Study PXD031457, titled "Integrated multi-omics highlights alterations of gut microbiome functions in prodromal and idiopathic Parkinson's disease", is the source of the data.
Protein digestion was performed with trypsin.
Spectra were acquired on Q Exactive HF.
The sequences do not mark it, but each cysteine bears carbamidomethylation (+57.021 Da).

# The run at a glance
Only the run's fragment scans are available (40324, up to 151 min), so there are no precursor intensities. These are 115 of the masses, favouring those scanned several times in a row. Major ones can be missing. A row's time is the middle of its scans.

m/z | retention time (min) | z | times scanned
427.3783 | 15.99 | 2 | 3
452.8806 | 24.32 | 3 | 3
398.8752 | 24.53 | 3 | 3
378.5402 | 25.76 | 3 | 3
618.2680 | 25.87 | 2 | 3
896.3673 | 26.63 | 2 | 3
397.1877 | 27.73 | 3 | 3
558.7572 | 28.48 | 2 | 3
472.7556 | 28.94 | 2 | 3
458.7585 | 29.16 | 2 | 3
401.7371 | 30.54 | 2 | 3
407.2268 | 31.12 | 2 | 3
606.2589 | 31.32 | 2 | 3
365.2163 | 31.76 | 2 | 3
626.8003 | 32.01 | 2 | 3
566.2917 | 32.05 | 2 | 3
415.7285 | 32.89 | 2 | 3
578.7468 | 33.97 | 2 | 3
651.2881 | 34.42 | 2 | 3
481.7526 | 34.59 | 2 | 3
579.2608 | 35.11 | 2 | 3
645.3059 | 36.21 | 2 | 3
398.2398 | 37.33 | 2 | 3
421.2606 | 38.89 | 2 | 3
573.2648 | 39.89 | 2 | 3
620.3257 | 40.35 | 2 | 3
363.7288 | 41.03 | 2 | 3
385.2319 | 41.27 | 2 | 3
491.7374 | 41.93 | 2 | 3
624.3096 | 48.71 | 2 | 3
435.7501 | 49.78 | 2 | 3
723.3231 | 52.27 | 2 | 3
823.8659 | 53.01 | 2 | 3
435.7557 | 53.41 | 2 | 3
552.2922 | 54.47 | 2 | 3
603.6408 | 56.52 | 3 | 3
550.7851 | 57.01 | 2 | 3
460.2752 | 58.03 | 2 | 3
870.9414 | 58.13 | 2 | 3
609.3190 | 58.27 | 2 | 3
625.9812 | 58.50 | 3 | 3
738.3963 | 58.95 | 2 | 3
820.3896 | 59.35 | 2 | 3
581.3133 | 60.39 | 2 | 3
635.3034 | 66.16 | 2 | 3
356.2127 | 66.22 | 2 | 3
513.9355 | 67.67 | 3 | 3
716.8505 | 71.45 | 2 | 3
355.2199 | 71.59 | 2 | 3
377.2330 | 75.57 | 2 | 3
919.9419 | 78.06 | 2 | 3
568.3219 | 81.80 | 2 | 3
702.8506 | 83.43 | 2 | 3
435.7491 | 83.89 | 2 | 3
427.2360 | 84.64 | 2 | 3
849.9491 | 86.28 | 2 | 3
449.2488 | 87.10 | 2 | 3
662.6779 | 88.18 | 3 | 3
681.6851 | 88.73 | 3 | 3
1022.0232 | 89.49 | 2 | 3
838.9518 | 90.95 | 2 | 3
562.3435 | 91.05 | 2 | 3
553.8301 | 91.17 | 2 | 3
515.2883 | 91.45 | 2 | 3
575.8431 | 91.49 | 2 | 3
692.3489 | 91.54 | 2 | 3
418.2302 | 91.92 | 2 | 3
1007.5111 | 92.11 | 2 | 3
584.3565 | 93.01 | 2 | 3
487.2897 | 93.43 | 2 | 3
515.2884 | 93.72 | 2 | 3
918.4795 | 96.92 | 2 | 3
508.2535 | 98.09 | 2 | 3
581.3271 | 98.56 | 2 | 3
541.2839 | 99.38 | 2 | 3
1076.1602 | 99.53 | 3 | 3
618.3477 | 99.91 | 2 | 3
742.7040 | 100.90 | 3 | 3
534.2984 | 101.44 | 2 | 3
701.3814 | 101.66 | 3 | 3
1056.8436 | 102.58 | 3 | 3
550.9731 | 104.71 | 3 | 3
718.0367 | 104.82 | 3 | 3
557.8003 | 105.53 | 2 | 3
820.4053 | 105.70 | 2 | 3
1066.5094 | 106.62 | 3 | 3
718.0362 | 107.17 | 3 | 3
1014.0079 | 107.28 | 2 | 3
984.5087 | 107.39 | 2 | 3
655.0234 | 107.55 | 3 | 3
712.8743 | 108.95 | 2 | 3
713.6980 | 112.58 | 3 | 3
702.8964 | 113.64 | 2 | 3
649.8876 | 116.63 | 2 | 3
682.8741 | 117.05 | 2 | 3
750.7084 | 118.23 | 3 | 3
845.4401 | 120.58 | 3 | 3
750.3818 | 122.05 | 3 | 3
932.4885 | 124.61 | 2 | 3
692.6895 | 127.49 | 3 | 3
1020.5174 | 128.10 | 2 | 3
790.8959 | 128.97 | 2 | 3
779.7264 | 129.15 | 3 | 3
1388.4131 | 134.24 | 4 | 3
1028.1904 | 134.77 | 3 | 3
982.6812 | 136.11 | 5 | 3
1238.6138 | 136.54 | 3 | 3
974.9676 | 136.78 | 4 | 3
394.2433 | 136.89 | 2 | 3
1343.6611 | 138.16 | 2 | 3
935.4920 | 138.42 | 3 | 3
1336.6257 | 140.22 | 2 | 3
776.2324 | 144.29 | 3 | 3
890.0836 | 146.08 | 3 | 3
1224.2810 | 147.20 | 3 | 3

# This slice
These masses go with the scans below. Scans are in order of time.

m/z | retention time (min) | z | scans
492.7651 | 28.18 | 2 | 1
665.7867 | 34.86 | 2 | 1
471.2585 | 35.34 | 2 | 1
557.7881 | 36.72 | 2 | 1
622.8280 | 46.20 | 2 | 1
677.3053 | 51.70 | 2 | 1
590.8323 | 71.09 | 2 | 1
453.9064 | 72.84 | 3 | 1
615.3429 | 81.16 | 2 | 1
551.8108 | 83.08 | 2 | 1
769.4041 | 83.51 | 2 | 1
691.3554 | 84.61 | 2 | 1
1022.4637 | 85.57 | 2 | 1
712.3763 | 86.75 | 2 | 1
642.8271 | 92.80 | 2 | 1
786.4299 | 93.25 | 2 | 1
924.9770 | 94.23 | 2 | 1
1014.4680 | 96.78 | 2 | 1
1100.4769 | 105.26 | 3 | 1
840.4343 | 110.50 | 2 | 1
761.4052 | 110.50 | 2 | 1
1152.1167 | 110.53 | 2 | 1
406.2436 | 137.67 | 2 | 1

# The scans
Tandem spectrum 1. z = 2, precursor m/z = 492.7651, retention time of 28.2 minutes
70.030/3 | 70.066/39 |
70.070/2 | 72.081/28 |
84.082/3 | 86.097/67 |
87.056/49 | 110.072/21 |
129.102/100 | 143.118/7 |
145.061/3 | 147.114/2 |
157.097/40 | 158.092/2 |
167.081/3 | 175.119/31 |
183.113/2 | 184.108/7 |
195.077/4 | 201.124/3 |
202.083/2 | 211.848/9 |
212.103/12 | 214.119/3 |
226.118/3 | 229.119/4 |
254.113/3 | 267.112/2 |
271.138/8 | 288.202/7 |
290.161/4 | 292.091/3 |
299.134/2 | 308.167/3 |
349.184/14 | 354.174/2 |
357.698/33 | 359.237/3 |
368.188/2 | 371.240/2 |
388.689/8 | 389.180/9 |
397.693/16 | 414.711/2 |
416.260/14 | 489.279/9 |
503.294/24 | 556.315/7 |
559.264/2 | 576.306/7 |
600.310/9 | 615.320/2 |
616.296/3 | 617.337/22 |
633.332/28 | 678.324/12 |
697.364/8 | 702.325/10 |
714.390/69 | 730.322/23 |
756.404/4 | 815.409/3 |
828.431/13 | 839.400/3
Possible sequences:
1. GVNPNSGAIR (prob. 99%)
Ion assignments: 70.066 = immonium P; 72.081 = immonium V; 86.097 = immonium L/I; 87.056 = immonium N; 129.102 = a2; 145.061 = int. SG; 157.097 = b2; 158.092 = y1-NH3; 175.119 = y1; 184.108 = int. NP-CO; 202.083 = int. NS; 212.103 = int. NP; 214.119 = int. VN; 254.113 = b3-NH3; 271.138 = b3; 288.202 = y2; 299.134 = int. PNS; 349.184 = y7-NH3 2+; 357.698 = y7 2+; 359.237 = y3; 368.188 = b4; 416.260 = y4; 503.294 = y5; 600.310 = y6-NH3; 617.337 = y6; 697.364 = y7-NH3; 714.390 = y7; 828.431 = y8

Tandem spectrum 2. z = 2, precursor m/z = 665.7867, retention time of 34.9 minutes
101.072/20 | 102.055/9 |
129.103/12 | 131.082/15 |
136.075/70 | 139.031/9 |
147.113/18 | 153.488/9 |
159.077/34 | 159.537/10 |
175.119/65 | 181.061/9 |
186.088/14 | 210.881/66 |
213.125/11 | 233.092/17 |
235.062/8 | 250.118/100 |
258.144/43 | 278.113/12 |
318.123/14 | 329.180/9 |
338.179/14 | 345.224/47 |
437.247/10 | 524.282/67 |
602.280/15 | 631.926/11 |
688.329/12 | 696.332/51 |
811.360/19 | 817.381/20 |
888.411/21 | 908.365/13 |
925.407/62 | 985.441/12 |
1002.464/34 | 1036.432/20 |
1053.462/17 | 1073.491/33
Possible sequences:
1. NYQNDGDSVYR (prob. 99%)
Ion assignments: 101.072 = immonium Q; 136.075 = immonium Y; 175.119 = y1; 250.118 = a2; 278.113 = b2; 338.179 = y2; 437.247 = y3; 524.282 = y4; 696.332 = y6; 811.360 = y7; 908.365 = y8-NH3; 925.407 = y8; 1036.432 = y9-NH3; 1053.462 = y9

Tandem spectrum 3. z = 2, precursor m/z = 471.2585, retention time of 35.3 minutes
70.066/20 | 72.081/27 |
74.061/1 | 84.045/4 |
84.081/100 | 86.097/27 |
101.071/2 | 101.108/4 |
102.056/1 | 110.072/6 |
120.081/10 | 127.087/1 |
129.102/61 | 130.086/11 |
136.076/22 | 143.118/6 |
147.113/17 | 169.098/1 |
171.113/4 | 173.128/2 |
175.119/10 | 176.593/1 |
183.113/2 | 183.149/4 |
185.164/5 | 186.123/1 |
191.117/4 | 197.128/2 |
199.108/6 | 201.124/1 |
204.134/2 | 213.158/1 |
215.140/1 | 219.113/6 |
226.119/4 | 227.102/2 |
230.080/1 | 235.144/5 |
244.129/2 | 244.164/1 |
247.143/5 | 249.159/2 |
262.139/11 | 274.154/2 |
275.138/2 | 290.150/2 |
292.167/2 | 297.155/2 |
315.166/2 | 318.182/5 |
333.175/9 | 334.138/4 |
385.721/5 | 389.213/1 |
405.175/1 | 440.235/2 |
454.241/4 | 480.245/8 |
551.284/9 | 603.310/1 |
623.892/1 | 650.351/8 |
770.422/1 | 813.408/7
Possible sequences:
1. KYVAFADK (prob. 99%)
Ion assignments: 72.081 = immonium V; 84.081 = immonium K-NH3; 101.108 = a1; 120.081 = immonium F; 129.102 = y1-H2O; 130.086 = y1-NH3; 136.076 = immonium Y; 147.113 = y1; 244.129 = y2-H2O; 262.139 = y2; 274.154 = b2-H2O; 275.138 = b2-NH3; 290.150 = int. AFA; 292.167 = b2; 315.166 = y3-H2O; 318.182 = int. VAF; 333.175 = y3; 334.138 = int. FAD; 389.213 = int. VAFA; 405.175 = int. AFAD; 480.245 = y4; 551.284 = y5; 650.351 = y6; 813.408 = y7

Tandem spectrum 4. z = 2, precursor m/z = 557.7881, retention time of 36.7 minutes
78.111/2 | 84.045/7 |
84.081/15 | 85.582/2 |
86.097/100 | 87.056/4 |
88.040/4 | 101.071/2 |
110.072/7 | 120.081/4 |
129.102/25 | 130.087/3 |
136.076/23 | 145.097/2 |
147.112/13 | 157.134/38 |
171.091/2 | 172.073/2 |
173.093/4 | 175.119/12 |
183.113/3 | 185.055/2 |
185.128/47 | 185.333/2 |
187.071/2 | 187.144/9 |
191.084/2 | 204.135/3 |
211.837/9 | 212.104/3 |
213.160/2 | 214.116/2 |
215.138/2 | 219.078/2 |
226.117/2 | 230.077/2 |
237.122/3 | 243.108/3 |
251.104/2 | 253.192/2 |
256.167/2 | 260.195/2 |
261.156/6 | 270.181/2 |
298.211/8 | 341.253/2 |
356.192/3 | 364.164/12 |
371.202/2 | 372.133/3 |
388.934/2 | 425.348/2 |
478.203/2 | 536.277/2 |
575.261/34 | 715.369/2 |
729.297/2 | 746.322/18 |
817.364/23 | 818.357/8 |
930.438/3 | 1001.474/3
Possible sequences:
1. IALAGNPNCGK (prob. 99%)
Ion assignments: 84.081 = immonium K-NH3; 86.097 = immonium L/I; 87.056 = immonium N; 129.102 = y1-H2O; 130.087 = y1-NH3; 147.112 = y1; 157.134 = a2; 172.073 = int. GN; 185.128 = b2; 204.135 = y2; 212.104 = int. NP; 243.108 = int. AGN; 256.167 = int. ALA; 298.211 = b3; 356.192 = int. LAGN; 364.164 = y3; 372.133 = int. PNC; 478.203 = y4; 575.261 = y5; 729.297 = y7-NH3; 746.322 = y7; 817.364 = y8; 818.357 = y8 isotope; 930.438 = y9; 1001.474 = y10

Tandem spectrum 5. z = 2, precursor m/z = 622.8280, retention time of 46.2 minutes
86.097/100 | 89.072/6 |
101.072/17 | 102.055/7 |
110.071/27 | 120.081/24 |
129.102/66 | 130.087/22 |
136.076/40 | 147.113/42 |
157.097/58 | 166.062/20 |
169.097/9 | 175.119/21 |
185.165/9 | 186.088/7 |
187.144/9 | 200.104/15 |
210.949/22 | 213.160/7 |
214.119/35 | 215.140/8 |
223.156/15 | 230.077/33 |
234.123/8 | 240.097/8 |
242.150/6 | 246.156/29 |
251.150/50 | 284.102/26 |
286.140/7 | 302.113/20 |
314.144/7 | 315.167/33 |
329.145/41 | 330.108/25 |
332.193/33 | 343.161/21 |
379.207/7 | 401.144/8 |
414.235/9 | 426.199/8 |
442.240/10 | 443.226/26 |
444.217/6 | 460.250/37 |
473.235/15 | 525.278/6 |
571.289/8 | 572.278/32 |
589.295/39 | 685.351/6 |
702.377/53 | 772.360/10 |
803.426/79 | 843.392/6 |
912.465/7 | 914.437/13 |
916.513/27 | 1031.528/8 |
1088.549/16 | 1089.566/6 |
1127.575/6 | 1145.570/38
Possible sequences:
1. VNDIELGTQQK (prob. 90%)
Ion assignments: 86.097 = immonium L/I; 101.072 = immonium Q; 102.055 = immonium E; 129.102 = y1-H2O; 130.087 = y1-NH3; 147.113 = y1; 214.119 = b2; 329.145 = b3; 343.161 = int. NDI; 414.235 = a4; 442.240 = b4; 803.426 = y7; 916.513 = y8; 1031.528 = y9; 1127.575 = y10-H2O; 1145.570 = y10

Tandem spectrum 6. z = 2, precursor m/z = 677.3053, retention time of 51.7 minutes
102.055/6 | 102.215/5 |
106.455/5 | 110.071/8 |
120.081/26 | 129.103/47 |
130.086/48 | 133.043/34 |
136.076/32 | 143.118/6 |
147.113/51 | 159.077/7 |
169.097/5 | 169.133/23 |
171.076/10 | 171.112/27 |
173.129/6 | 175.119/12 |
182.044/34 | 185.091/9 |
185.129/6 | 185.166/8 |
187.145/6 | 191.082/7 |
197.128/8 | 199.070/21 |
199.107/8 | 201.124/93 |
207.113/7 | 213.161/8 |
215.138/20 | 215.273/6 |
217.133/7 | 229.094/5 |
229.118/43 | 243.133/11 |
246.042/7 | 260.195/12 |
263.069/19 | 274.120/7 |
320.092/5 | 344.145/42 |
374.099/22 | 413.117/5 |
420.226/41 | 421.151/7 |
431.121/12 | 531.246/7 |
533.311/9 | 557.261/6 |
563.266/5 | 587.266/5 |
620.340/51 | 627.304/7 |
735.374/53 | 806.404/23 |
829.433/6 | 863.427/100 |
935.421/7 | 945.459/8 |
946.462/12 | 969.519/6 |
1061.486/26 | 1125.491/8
Possible sequences:
1. VEDM[Oxidation]GADSLCIK (prob. 99%)
Ion assignments: 102.055 = immonium E; 129.103 = y1-H2O; 130.086 = y1-NH3; 133.043 = immonium C(cam); 147.113 = y1; 201.124 = a2; 229.118 = b2; 260.195 = y2; 263.069 = int. DM[Oxidation]; 274.120 = int. LC; 320.092 = int. DM[Oxidation]G; 344.145 = b3; 420.226 = y3; 533.311 = y4; 620.340 = y5; 735.374 = y6; 806.404 = y7; 863.427 = y8; 946.462 = y9-CH4SO; 1061.486 = y10-CH4SO; 1125.491 = y10

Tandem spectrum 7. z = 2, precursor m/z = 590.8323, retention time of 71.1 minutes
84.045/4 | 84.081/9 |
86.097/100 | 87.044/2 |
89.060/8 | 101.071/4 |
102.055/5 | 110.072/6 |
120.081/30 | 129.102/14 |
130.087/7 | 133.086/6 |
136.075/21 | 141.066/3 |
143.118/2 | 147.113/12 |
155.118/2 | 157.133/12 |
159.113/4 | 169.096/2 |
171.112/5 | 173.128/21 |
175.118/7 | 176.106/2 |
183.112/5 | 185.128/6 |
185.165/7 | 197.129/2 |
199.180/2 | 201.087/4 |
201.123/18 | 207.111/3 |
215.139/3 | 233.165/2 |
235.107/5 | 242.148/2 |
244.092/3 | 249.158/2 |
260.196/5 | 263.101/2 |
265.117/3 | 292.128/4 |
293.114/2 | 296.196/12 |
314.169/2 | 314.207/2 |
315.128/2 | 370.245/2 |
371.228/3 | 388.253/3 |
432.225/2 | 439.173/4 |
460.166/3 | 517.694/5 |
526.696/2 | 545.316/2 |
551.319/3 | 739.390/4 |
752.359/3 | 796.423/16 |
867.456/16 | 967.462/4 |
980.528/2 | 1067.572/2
Possible sequences:
1. LSLAGSTYQLK (prob. 99%)
Ion assignments: 84.045 = immonium Q-NH3; 84.081 = immonium K-NH3; 86.097 = immonium L/I; 101.071 = immonium Q; 129.102 = y1-H2O; 130.087 = y1-NH3; 136.075 = immonium Y; 147.113 = y1; 157.133 = int. LA-CO; 173.128 = a2; 183.112 = b2-H2O; 185.128 = int. LA; 201.123 = b2; 242.148 = int. QL; 260.196 = y2; 265.117 = int. TY; 292.128 = int. YQ; 296.196 = b3-H2O; 314.207 = b3; 370.245 = y3-H2O; 371.228 = y3-NH3; 388.253 = y3; 551.319 = y4; 739.390 = y6; 796.423 = y7; 867.456 = y8; 1067.572 = y10

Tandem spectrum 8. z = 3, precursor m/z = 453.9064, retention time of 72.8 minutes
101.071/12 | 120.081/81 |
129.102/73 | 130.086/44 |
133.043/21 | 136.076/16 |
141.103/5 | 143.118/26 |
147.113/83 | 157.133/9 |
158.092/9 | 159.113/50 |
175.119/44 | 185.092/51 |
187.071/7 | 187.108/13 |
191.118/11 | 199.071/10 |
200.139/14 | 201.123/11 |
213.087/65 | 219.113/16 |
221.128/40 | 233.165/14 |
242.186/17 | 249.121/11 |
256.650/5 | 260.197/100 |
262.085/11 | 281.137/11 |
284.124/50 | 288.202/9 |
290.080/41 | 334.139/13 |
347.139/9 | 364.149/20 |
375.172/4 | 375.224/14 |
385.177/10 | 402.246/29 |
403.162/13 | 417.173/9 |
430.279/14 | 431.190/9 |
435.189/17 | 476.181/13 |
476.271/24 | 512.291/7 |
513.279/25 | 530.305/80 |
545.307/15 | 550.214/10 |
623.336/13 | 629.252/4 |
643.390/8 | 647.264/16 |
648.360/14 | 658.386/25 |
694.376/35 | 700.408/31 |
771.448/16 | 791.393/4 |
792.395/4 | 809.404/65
Possible sequences:
1. SVCEIAGIQNIR (prob. 99%)
Ion assignments: 101.071 = immonium Q; 133.043 = immonium C(cam); 158.092 = y1-NH3; 159.113 = a2; 175.119 = y1; 187.108 = b2; 288.202 = y2; 347.139 = b3; 402.246 = y3; 403.162 = int. CEI; 476.181 = b4; 512.291 = y4-H2O; 513.279 = y4-NH3; 530.305 = y4; 643.390 = y5; 700.408 = y6; 771.448 = y7

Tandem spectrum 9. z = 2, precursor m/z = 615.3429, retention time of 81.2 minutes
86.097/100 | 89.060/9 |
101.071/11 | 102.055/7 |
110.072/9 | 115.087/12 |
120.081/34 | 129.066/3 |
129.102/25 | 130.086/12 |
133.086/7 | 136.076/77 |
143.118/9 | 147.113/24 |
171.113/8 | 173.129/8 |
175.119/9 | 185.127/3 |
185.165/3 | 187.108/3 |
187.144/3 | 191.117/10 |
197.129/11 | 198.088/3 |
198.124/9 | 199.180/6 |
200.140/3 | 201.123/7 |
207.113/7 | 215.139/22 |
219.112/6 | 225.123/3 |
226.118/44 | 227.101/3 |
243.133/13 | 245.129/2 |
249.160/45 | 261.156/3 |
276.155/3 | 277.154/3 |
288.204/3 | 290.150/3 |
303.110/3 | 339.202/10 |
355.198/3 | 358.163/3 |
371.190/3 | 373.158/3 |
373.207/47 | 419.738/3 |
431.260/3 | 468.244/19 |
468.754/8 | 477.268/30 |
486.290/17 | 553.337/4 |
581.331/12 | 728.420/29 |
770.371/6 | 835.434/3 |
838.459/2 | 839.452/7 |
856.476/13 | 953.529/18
Possible sequences:
1. LYPQLELPEK (prob. 95%)
Ion assignments: 86.097 = immonium L/I; 101.071 = immonium Q; 102.055 = immonium E; 129.102 = y1-H2O; 130.086 = y1-NH3; 136.076 = immonium Y; 147.113 = y1; 198.124 = int. PQ-CO; 215.139 = int. LE-CO; 225.123 = int. LE-H2O; 226.118 = int. PQ; 227.101 = int. PE; 243.133 = int. LE; 249.160 = a2; 276.155 = y2; 277.154 = b2; 339.202 = int. PQL; 355.198 = y3-H2O; 371.190 = int. QLE; 373.207 = y3; 419.738 = y7-H2O 2+; 468.244 = int. PQLE; 468.754 = y8-NH3 2+; 477.268 = y8 2+; 486.290 = y4; 581.331 = int. PQLEL; 728.420 = y6; 838.459 = y7-H2O; 856.476 = y7; 953.529 = y8

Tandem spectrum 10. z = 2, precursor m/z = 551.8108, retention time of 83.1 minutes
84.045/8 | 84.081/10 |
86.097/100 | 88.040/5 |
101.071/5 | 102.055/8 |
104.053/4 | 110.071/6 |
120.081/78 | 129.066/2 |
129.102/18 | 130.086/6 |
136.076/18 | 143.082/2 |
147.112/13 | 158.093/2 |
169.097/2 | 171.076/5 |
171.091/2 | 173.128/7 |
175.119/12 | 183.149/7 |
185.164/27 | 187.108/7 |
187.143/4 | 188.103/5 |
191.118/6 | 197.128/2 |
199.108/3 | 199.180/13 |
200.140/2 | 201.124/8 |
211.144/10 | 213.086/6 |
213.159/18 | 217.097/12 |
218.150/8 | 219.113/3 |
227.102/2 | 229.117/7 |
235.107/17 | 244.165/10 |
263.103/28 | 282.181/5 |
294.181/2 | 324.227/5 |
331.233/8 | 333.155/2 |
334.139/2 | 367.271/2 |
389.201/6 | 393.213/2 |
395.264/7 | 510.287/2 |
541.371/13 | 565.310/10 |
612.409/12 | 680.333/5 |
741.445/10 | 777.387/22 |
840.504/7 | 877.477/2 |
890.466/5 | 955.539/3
Possible sequences:
1. FDVEAPLIAK (prob. 99%)
Ion assignments: 84.045 = immonium E-H2O; 84.081 = immonium K-NH3; 86.097 = immonium L/I; 88.040 = immonium D; 102.055 = immonium E; 120.081 = immonium F; 129.102 = y1-H2O; 130.086 = y1-NH3; 147.112 = y1; 169.097 = int. AP; 183.149 = int. PL-CO; 200.140 = y2-H2O; 201.124 = y2-NH3; 211.144 = int. PL; 218.150 = y2; 229.117 = int. VE; 235.107 = a2; 263.103 = b2; 282.181 = int. APL; 324.227 = int. PLI; 331.233 = y3; 395.264 = int. APLI; 541.371 = y5; 612.409 = y6; 741.445 = y7; 840.504 = y8; 955.539 = y9

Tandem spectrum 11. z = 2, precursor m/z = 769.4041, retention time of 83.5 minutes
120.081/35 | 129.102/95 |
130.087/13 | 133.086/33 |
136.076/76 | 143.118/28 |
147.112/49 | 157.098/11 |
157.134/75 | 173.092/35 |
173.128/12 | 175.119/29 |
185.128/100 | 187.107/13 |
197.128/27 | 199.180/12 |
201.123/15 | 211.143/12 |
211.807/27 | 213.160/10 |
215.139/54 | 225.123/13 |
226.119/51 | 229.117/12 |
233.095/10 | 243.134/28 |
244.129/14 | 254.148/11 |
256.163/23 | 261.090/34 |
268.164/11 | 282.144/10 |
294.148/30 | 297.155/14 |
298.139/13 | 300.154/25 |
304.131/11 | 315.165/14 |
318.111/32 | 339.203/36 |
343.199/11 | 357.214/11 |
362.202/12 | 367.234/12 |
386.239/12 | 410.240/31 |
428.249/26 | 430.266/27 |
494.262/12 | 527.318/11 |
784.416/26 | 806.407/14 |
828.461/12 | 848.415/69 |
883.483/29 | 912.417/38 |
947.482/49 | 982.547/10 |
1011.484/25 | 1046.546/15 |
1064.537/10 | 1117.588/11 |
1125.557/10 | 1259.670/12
Possible sequences:
1. ALATAVVGM[Oxidation]VDSIM[Oxidation]K (prob. 99%)
Ion assignments: 129.102 = y1-H2O; 130.087 = y1-NH3; 147.112 = y1; 157.134 = a2; 185.128 = b2; 226.119 = int. ATA-H2O; 244.129 = int. ATA; 256.163 = b3; 294.148 = y2; 304.131 = int. VGM[Oxidation]; 339.203 = b4-H2O; 343.199 = int. ATAV; 357.214 = b4; 410.240 = b5-H2O; 428.249 = b5; 430.266 = y4-CH4SO; 494.262 = y4; 527.318 = b6; 848.415 = y8-CH4SO; 912.417 = y8; 947.482 = y9-CH4SO; 1011.484 = y9; 1046.546 = y10-CH4SO; 1117.588 = y11-CH4SO

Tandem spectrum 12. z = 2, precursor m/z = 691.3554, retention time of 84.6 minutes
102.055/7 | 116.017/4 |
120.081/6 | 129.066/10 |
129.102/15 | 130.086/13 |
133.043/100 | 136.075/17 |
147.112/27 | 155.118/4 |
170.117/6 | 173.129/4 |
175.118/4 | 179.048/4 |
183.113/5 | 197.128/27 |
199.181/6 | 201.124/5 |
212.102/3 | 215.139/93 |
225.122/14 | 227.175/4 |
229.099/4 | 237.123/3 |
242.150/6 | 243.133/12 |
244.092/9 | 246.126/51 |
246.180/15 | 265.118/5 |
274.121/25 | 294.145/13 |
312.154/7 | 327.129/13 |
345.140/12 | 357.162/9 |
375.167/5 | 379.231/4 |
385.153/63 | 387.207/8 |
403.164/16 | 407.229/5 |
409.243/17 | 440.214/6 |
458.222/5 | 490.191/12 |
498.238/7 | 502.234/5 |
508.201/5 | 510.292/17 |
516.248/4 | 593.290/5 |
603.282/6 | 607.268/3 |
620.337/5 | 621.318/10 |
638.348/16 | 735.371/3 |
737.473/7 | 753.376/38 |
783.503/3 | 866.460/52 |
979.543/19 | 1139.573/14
Possible sequences:
1. EICLLDQTYVK (prob. 99%)
Ion assignments: 102.055 = a1; 129.102 = y1-H2O; 130.086 = y1-NH3; 133.043 = immonium C(cam); 136.075 = immonium Y; 147.112 = y1; 199.181 = int. LL-CO; 215.139 = a2; 225.122 = b2-H2O; 227.175 = int. LL; 237.123 = int. TY-CO; 243.133 = b2; 244.092 = int. DQ; 246.126 = int. IC-CO; 246.180 = y2; 265.118 = int. TY; 274.121 = int. IC; 327.129 = int. DQT-H2O; 345.140 = int. DQT; 375.167 = a3; 385.153 = b3-H2O; 387.207 = int. ICL; 403.164 = b3; 409.243 = y3; 458.222 = int. LDQT; 498.238 = b4-H2O; 502.234 = int. CLLD; 508.201 = int. DQTY; 510.292 = y4; 516.248 = b4; 620.337 = y5-H2O; 621.318 = y5-NH3; 638.348 = y5; 735.371 = y6-H2O; 753.376 = y6; 866.460 = y7; 979.543 = y8; 1139.573 = y9

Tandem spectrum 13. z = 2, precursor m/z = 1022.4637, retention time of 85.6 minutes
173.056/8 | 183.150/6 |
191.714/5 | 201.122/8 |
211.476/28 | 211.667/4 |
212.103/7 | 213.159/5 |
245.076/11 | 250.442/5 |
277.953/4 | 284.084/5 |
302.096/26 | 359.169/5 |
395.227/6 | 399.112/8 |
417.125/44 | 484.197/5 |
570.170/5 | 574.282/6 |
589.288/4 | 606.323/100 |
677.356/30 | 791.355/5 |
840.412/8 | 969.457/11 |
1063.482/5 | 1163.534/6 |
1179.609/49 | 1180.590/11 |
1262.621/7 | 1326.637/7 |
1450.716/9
Possible sequences:
1. DGEDISTM[Oxidation]PIEYAPNFTK (prob. 99%)
Ion assignments: 173.056 = b2; 201.122 = int. IS; 212.103 = int. PN; 245.076 = int. ED; 284.084 = b3-H2O; 302.096 = b3; 359.169 = int. PNF; 395.227 = y3; 399.112 = b4-H2O; 417.125 = b4; 574.282 = int. PIEYA; 589.288 = y5-NH3; 606.323 = y5; 677.356 = y6; 840.412 = y7; 969.457 = y8; 1179.609 = y10; 1262.621 = y11-CH4SO; 1326.637 = y11; 1450.716 = y13-CH4SO

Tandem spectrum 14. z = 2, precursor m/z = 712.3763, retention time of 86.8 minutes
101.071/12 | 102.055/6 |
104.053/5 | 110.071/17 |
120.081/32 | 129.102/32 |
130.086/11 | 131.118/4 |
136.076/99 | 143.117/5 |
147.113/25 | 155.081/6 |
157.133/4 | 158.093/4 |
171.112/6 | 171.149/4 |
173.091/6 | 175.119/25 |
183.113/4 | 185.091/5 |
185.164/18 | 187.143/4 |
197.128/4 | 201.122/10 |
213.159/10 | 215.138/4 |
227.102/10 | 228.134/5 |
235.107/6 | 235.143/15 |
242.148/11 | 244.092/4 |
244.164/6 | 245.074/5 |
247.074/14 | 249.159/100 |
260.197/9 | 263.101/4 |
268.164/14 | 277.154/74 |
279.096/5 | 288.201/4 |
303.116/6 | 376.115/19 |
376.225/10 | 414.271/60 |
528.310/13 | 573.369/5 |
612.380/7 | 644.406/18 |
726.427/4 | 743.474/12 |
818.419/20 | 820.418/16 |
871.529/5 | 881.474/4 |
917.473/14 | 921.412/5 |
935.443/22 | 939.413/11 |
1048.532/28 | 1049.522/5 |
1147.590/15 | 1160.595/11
Possible sequences:
1. YLVLDYENPGLK (prob. 99%)
Ion assignments: 102.055 = immonium E; 129.102 = y1-H2O; 130.086 = y1-NH3; 136.076 = immonium Y; 143.117 = int. GL-CO; 147.113 = y1; 155.081 = int. PG; 171.112 = int. GL; 185.164 = int. LV-CO; 213.159 = int. LV; 244.092 = int. EN; 249.159 = a2; 260.197 = y2; 268.164 = int. PGL; 277.154 = b2; 279.096 = int. DY; 376.225 = b3; 414.271 = y4; 528.310 = y5; 820.418 = y7; 935.443 = y8; 1048.532 = y9; 1049.522 = y9 isotope; 1147.590 = y10

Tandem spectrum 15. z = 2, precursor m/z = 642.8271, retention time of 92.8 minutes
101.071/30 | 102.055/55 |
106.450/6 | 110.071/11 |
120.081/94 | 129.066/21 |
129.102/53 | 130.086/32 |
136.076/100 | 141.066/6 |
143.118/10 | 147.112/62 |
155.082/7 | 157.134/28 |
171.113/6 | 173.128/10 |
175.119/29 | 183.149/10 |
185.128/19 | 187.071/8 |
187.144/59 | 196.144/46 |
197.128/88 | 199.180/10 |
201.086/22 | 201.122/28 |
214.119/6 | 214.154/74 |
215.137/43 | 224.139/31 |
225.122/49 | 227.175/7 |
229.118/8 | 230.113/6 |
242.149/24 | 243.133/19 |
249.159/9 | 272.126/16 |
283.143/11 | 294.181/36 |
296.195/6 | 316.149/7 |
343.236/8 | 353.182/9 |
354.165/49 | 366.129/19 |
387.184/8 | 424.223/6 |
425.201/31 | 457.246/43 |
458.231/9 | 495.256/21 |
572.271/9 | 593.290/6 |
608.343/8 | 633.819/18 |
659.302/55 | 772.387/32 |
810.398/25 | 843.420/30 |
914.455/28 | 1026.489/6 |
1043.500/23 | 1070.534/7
Possible sequences:
1. QLEAAISDYFK (prob. 99%)
Ion assignments: 101.071 = a1; 102.055 = immonium E; 120.081 = immonium F; 129.102 = y1-H2O; 130.086 = y1-NH3; 136.076 = immonium Y; 147.112 = y1; 157.134 = int. AI-CO; 173.128 = int. IS-CO; 185.128 = int. AI; 201.086 = int. EA; 201.122 = int. IS; 214.154 = a2; 215.137 = int. LE-CO; 224.139 = b2-H2O; 225.122 = b2-NH3; 242.149 = b2; 243.133 = int. LE; 272.126 = int. EAA; 294.181 = y2; 316.149 = int. ISD; 353.182 = b3-H2O; 354.165 = b3-NH3; 366.129 = int. SDY; 387.184 = int. AISD; 424.223 = b4-H2O; 425.201 = b4-NH3; 457.246 = y3; 495.256 = b5-H2O; 572.271 = y4; 608.343 = b6-H2O; 633.819 = parent-H2O 2+; 659.302 = y5; 772.387 = y6; 810.398 = b8-H2O; 843.420 = y7; 914.455 = y8; 1043.500 = y9

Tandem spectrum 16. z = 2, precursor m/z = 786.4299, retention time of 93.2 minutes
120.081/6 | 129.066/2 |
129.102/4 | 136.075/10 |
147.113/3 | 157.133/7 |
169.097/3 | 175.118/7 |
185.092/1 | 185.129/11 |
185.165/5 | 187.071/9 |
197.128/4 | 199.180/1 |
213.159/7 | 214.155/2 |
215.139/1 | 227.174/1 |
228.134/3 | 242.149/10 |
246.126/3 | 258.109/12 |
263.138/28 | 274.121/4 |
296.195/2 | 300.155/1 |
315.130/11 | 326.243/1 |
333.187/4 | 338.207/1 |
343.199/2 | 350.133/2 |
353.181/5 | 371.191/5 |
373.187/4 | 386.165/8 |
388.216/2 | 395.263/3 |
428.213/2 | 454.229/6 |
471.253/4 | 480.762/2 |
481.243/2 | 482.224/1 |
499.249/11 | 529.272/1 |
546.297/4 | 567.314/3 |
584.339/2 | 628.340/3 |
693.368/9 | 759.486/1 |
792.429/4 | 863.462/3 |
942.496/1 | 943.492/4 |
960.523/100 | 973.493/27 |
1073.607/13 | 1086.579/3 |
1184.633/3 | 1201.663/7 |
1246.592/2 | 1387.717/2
Possible sequences:
1. IAGEQLPAVFNVSAR (prob. 99%)
Ion assignments: 120.081 = immonium F; 129.066 = int. AG; 157.133 = a2; 169.097 = int. PA; 175.118 = y1; 185.129 = b2; 187.071 = int. GE; 214.155 = a3; 242.149 = b3; 258.109 = int. EQ; 315.130 = int. GEQ; 333.187 = y3; 343.199 = a4; 353.181 = b4-H2O; 371.191 = b4; 386.165 = int. AGEQ; 428.213 = int. GEQL; 471.253 = a5; 480.762 = y9 2+; 481.243 = b5-H2O; 482.224 = b5-NH3; 499.249 = b5; 529.272 = y5-NH3; 546.297 = y5; 628.340 = int. PAVFNV; 693.368 = y6; 792.429 = y7; 863.462 = y8; 943.492 = y9-NH3; 960.523 = y9; 1073.607 = y10; 1184.633 = y11-NH3; 1201.663 = y11; 1387.717 = y13

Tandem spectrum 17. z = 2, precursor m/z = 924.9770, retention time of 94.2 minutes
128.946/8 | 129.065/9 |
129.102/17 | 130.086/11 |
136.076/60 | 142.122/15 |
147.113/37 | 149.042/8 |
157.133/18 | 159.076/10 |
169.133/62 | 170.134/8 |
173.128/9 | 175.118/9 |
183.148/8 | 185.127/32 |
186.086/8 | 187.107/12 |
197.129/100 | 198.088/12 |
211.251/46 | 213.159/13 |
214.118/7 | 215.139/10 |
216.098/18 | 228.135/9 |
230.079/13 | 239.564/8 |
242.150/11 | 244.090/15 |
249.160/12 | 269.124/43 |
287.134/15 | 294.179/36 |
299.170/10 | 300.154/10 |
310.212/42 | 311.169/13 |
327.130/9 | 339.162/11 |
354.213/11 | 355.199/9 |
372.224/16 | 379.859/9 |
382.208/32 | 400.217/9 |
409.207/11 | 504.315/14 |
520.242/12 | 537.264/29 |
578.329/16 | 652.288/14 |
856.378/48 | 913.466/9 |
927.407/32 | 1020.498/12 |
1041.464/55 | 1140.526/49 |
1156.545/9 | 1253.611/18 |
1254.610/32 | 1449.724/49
Possible sequences:
1. LAGGTPVIVNAGFDQDFK (prob. 99%)
Ion assignments: 129.065 = int. AG; 129.102 = y1-H2O; 130.086 = y1-NH3; 147.113 = y1; 157.133 = a2; 159.076 = int. GT; 169.133 = int. PV-CO; 170.134 = int. PV-CO isotope; 185.127 = b2; 186.086 = int. NA; 197.129 = int. PV; 198.088 = int. GGT-H2O; 213.159 = int. VI; 214.118 = int. VN; 216.098 = int. GGT; 242.150 = b3; 244.090 = int. DQ; 287.134 = int. AGGT; 294.179 = y2; 299.170 = b4; 310.212 = int. PVI; 355.199 = int. GTPV; 372.224 = a5; 382.208 = b5-H2O; 400.217 = b5; 409.207 = y3; 520.242 = y4-NH3; 537.264 = y4; 578.329 = b7-H2O; 652.288 = y5; 856.378 = y7; 927.407 = y8; 1041.464 = y9; 1140.526 = y10; 1253.611 = y11; 1449.724 = y13

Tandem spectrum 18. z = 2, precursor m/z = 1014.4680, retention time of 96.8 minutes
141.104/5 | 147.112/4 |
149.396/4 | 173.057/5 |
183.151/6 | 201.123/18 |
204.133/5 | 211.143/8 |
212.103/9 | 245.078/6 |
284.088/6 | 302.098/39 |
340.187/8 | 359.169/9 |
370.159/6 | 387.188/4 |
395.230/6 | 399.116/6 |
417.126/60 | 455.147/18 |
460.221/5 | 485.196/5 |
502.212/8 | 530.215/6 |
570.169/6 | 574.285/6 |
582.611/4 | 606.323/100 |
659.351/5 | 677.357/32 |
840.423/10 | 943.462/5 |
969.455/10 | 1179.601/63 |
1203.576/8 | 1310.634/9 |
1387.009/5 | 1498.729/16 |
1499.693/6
Relative to scan 13, this peptide measures about 15.99 Da lighter. The peaks in common include scan 13's b3, b4, y3, y5, y6, y7, y8 and y10. Moved by the same mass: scan 13's y11 to 1310.634.
Possible sequences:
1. DGEDISTMPIEYAPNFTK (prob. 99%)
Ion assignments: 147.112 = y1; 173.057 = b2; 183.151 = int. PI-CO; 201.123 = int. IS; 211.143 = int. PI; 212.103 = int. PN; 245.078 = int. ED; 284.088 = b3-H2O; 302.098 = b3; 340.187 = int. PIE; 359.169 = int. PNF; 395.230 = y3; 399.116 = b4-H2O; 417.126 = b4; 460.221 = int. PNFT; 502.212 = a5; 530.215 = b5; 574.285 = int. PIEYA; 606.323 = y5; 659.351 = y6-H2O; 677.357 = y6; 840.423 = y7; 969.455 = y8; 1179.601 = y10; 1310.634 = y11; 1498.729 = y13

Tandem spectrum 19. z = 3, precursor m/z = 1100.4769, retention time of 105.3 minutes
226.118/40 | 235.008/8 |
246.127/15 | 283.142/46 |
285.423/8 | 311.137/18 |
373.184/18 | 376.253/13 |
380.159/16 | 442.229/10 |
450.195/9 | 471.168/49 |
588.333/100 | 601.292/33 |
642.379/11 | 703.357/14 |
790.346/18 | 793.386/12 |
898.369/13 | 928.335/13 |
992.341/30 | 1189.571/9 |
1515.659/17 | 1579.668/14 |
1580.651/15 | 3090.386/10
Possible sequences:
1. YFCLENAPQFLDGYPNDGSCM[Oxidation]VDPDTKK selected as M+2 (prob. 80%)
2. YFCLENAPQFLDGYP[Oxidation]NDGSCMVDPDTKK selected as M+2 (prob. 5%)
Ion assignments (best match): 226.118 = int. PQ; 283.142 = a2; 311.137 = b2; 373.184 = int. PQF; 376.253 = y3; 442.229 = int. PDTK; 471.168 = b3; 588.333 = y5; 601.292 = int. PQFLD; 703.357 = y6; 790.346 = y14 2+; 898.369 = b7; 1515.659 = y14-CH4SO; 1579.668 = y14; 1580.651 = y14 isotope

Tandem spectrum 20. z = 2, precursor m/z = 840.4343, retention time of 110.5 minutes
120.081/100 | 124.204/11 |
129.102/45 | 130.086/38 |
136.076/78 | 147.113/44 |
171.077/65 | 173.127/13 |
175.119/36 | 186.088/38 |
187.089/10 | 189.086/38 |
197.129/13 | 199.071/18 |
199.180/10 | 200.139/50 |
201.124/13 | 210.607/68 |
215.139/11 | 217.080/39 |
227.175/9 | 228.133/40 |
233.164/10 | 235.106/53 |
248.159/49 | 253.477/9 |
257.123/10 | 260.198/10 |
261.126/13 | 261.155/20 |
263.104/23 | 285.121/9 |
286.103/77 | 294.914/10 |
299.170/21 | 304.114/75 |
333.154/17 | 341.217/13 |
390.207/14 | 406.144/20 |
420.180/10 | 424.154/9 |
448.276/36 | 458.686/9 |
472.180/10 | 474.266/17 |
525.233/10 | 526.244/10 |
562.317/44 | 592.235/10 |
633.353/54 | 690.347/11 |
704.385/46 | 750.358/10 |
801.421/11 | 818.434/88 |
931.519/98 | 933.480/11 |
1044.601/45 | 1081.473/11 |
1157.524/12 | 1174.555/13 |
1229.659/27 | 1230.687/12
Possible sequences:
1. STDFGQLLNAANSLTK (prob. 99%)
Ion assignments: 120.081 = immonium F; 129.102 = y1-H2O; 130.086 = y1-NH3; 147.113 = y1; 171.077 = b2-H2O; 173.127 = int. SL-CO; 186.088 = int. GQ; 187.089 = int. GQ isotope; 189.086 = b2; 197.129 = int. LT-H2O; 199.071 = int. TD-H2O; 199.180 = int. LL-CO; 200.139 = int. LN-CO; 201.124 = int. SL; 215.139 = int. LT; 217.080 = int. TD; 227.175 = int. LL; 228.133 = int. LN; 235.106 = int. DF-CO; 248.159 = y2; 257.123 = int. NAA; 263.104 = int. DF; 286.103 = b3-H2O; 299.170 = int. GQL; 304.114 = b3; 333.154 = int. FGQ; 341.217 = int. LLN; 448.276 = y4; 562.317 = y5; 633.353 = y6; 704.385 = y7; 818.434 = y8; 931.519 = y9; 1044.601 = y10

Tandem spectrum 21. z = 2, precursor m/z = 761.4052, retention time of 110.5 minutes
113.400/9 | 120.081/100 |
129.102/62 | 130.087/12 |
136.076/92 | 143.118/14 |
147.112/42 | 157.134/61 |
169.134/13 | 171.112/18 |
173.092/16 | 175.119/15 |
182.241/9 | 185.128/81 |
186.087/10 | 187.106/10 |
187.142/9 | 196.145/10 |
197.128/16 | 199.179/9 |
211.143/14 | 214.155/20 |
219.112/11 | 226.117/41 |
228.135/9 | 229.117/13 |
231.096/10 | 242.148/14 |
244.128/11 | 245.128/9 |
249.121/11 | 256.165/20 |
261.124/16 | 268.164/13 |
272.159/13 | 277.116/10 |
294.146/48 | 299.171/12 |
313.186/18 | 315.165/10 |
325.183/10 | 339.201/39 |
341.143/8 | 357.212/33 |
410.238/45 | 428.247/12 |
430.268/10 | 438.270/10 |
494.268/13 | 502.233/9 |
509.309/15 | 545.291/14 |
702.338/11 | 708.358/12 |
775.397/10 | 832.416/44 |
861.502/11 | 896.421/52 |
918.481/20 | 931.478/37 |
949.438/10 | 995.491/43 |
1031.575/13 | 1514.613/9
Compared with scan 11, this peptide measures about 16.00 Da lighter. Shared peaks include scan 11's b2, b3, b4, b5, y1, y2 and y4. Shifted by that mass: that scan's y8 to 896.421, y9 to 995.491.
Possible sequences:
1. ALATAVVGMVDSIM[Oxidation]K (prob. 99%)
Ion assignments: 129.102 = y1-H2O; 130.087 = y1-NH3; 147.112 = y1; 157.134 = a2; 185.128 = b2; 226.117 = int. ATA-H2O; 244.128 = int. ATA; 256.165 = b3; 272.159 = int. TAV; 294.146 = y2; 339.201 = b4-H2O; 357.212 = b4; 410.238 = b5-H2O; 428.247 = b5; 430.268 = y4-CH4SO; 494.268 = y4; 509.309 = b6-H2O; 545.291 = y5-CH4SO; 708.358 = y6; 775.397 = y7-CH4SO; 832.416 = y8-CH4SO; 896.421 = y8; 931.478 = y9-CH4SO; 995.491 = y9

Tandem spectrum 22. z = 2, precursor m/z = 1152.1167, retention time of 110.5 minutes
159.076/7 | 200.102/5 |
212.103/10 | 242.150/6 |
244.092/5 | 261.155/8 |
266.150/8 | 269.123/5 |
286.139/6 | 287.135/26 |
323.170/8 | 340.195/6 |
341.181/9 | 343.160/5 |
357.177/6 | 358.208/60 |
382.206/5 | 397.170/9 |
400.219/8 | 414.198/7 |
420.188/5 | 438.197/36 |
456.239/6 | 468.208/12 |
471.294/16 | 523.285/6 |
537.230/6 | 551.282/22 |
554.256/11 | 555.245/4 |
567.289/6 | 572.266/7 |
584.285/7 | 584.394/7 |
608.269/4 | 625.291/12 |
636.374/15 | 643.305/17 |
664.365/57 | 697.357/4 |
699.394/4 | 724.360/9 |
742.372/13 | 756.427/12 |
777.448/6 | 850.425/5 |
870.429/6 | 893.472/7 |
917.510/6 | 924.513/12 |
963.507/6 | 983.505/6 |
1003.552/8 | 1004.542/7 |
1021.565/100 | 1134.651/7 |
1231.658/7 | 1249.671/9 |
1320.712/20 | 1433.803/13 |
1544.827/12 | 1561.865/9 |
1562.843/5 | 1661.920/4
Possible sequences:
1. SAQLGDAVQLAS[Formyl]LPPAGDILPNK (prob. 90%)
Ion assignments: 159.076 = b2; 200.102 = int. AQ; 212.103 = int. PN; 242.150 = int. QL; 244.092 = int. GDA; 261.155 = y2; 266.150 = int. PPA; 269.123 = b3-H2O; 286.139 = int. LGD; 287.135 = b3; 323.170 = int. PPAG; 340.195 = y3-H2O; 341.181 = y3-NH3; 343.160 = int. GDAV; 357.177 = int. LGDA; 358.208 = y3; 382.206 = b4-H2O; 400.219 = b4; 414.198 = int. QLGD; 438.197 = int. PPAGD; 471.294 = y4; 551.282 = int. PPAGDI; 554.256 = b6-H2O; 555.245 = b6-NH3; 572.266 = b6; 625.291 = b7-H2O; 643.305 = b7; 724.360 = b8-H2O; 742.372 = b8; 756.427 = y7; 870.429 = b9; 924.513 = y9; 983.505 = b10; 1003.552 = y10-H2O; 1004.542 = y10-NH3; 1021.565 = y10; 1134.651 = y11; 1231.658 = y12-H2O; 1249.671 = y12; 1320.712 = y13; 1433.803 = y14; 1544.827 = y15-NH3; 1561.865 = y15; 1562.843 = y15 isotope

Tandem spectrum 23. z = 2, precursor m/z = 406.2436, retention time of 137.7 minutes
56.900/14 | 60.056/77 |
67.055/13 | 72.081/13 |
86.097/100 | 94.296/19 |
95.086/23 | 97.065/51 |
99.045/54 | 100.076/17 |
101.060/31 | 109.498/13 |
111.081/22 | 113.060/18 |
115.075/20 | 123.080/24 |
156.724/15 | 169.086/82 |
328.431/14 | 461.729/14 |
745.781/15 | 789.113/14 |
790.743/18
Possible sequences: unknown

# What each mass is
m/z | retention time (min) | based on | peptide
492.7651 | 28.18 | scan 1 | GVNPNSGAIR
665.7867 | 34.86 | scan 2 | NYQNDGDSVYR
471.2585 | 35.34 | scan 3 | KYVAFADK
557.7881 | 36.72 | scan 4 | IALAGNPNCGK
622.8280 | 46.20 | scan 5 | VNDIELGTQQK
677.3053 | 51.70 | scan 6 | VEDM[Oxidation]GADSLCIK
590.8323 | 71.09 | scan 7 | LSLAGSTYQLK
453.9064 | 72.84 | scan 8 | SVCEIAGIQNIR
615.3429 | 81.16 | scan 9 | LYPQLELPEK
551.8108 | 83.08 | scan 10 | FDVEAPLIAK
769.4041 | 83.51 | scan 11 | ALATAVVGM[Oxidation]VDSIM[Oxidation]K
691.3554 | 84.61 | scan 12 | EICLLDQTYVK
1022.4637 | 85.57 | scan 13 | DGEDISTM[Oxidation]PIEYAPNFTK
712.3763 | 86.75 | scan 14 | YLVLDYENPGLK
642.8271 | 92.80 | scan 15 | QLEAAISDYFK
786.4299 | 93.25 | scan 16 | IAGEQLPAVFNVSAR
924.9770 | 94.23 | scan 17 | LAGGTPVIVNAGFDQDFK
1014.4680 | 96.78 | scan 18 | DGEDISTMPIEYAPNFTK
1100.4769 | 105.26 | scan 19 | YFCLENAPQFLDGYPNDGSCM[Oxidation]VDPDTKK selected as M+2 (site uncertain)
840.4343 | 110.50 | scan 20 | STDFGQLLNAANSLTK
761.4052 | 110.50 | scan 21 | ALATAVVGMVDSIM[Oxidation]K
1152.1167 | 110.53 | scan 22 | SAQLGDAVQLAS[Formyl]LPPAGDILPNK
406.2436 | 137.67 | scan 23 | no label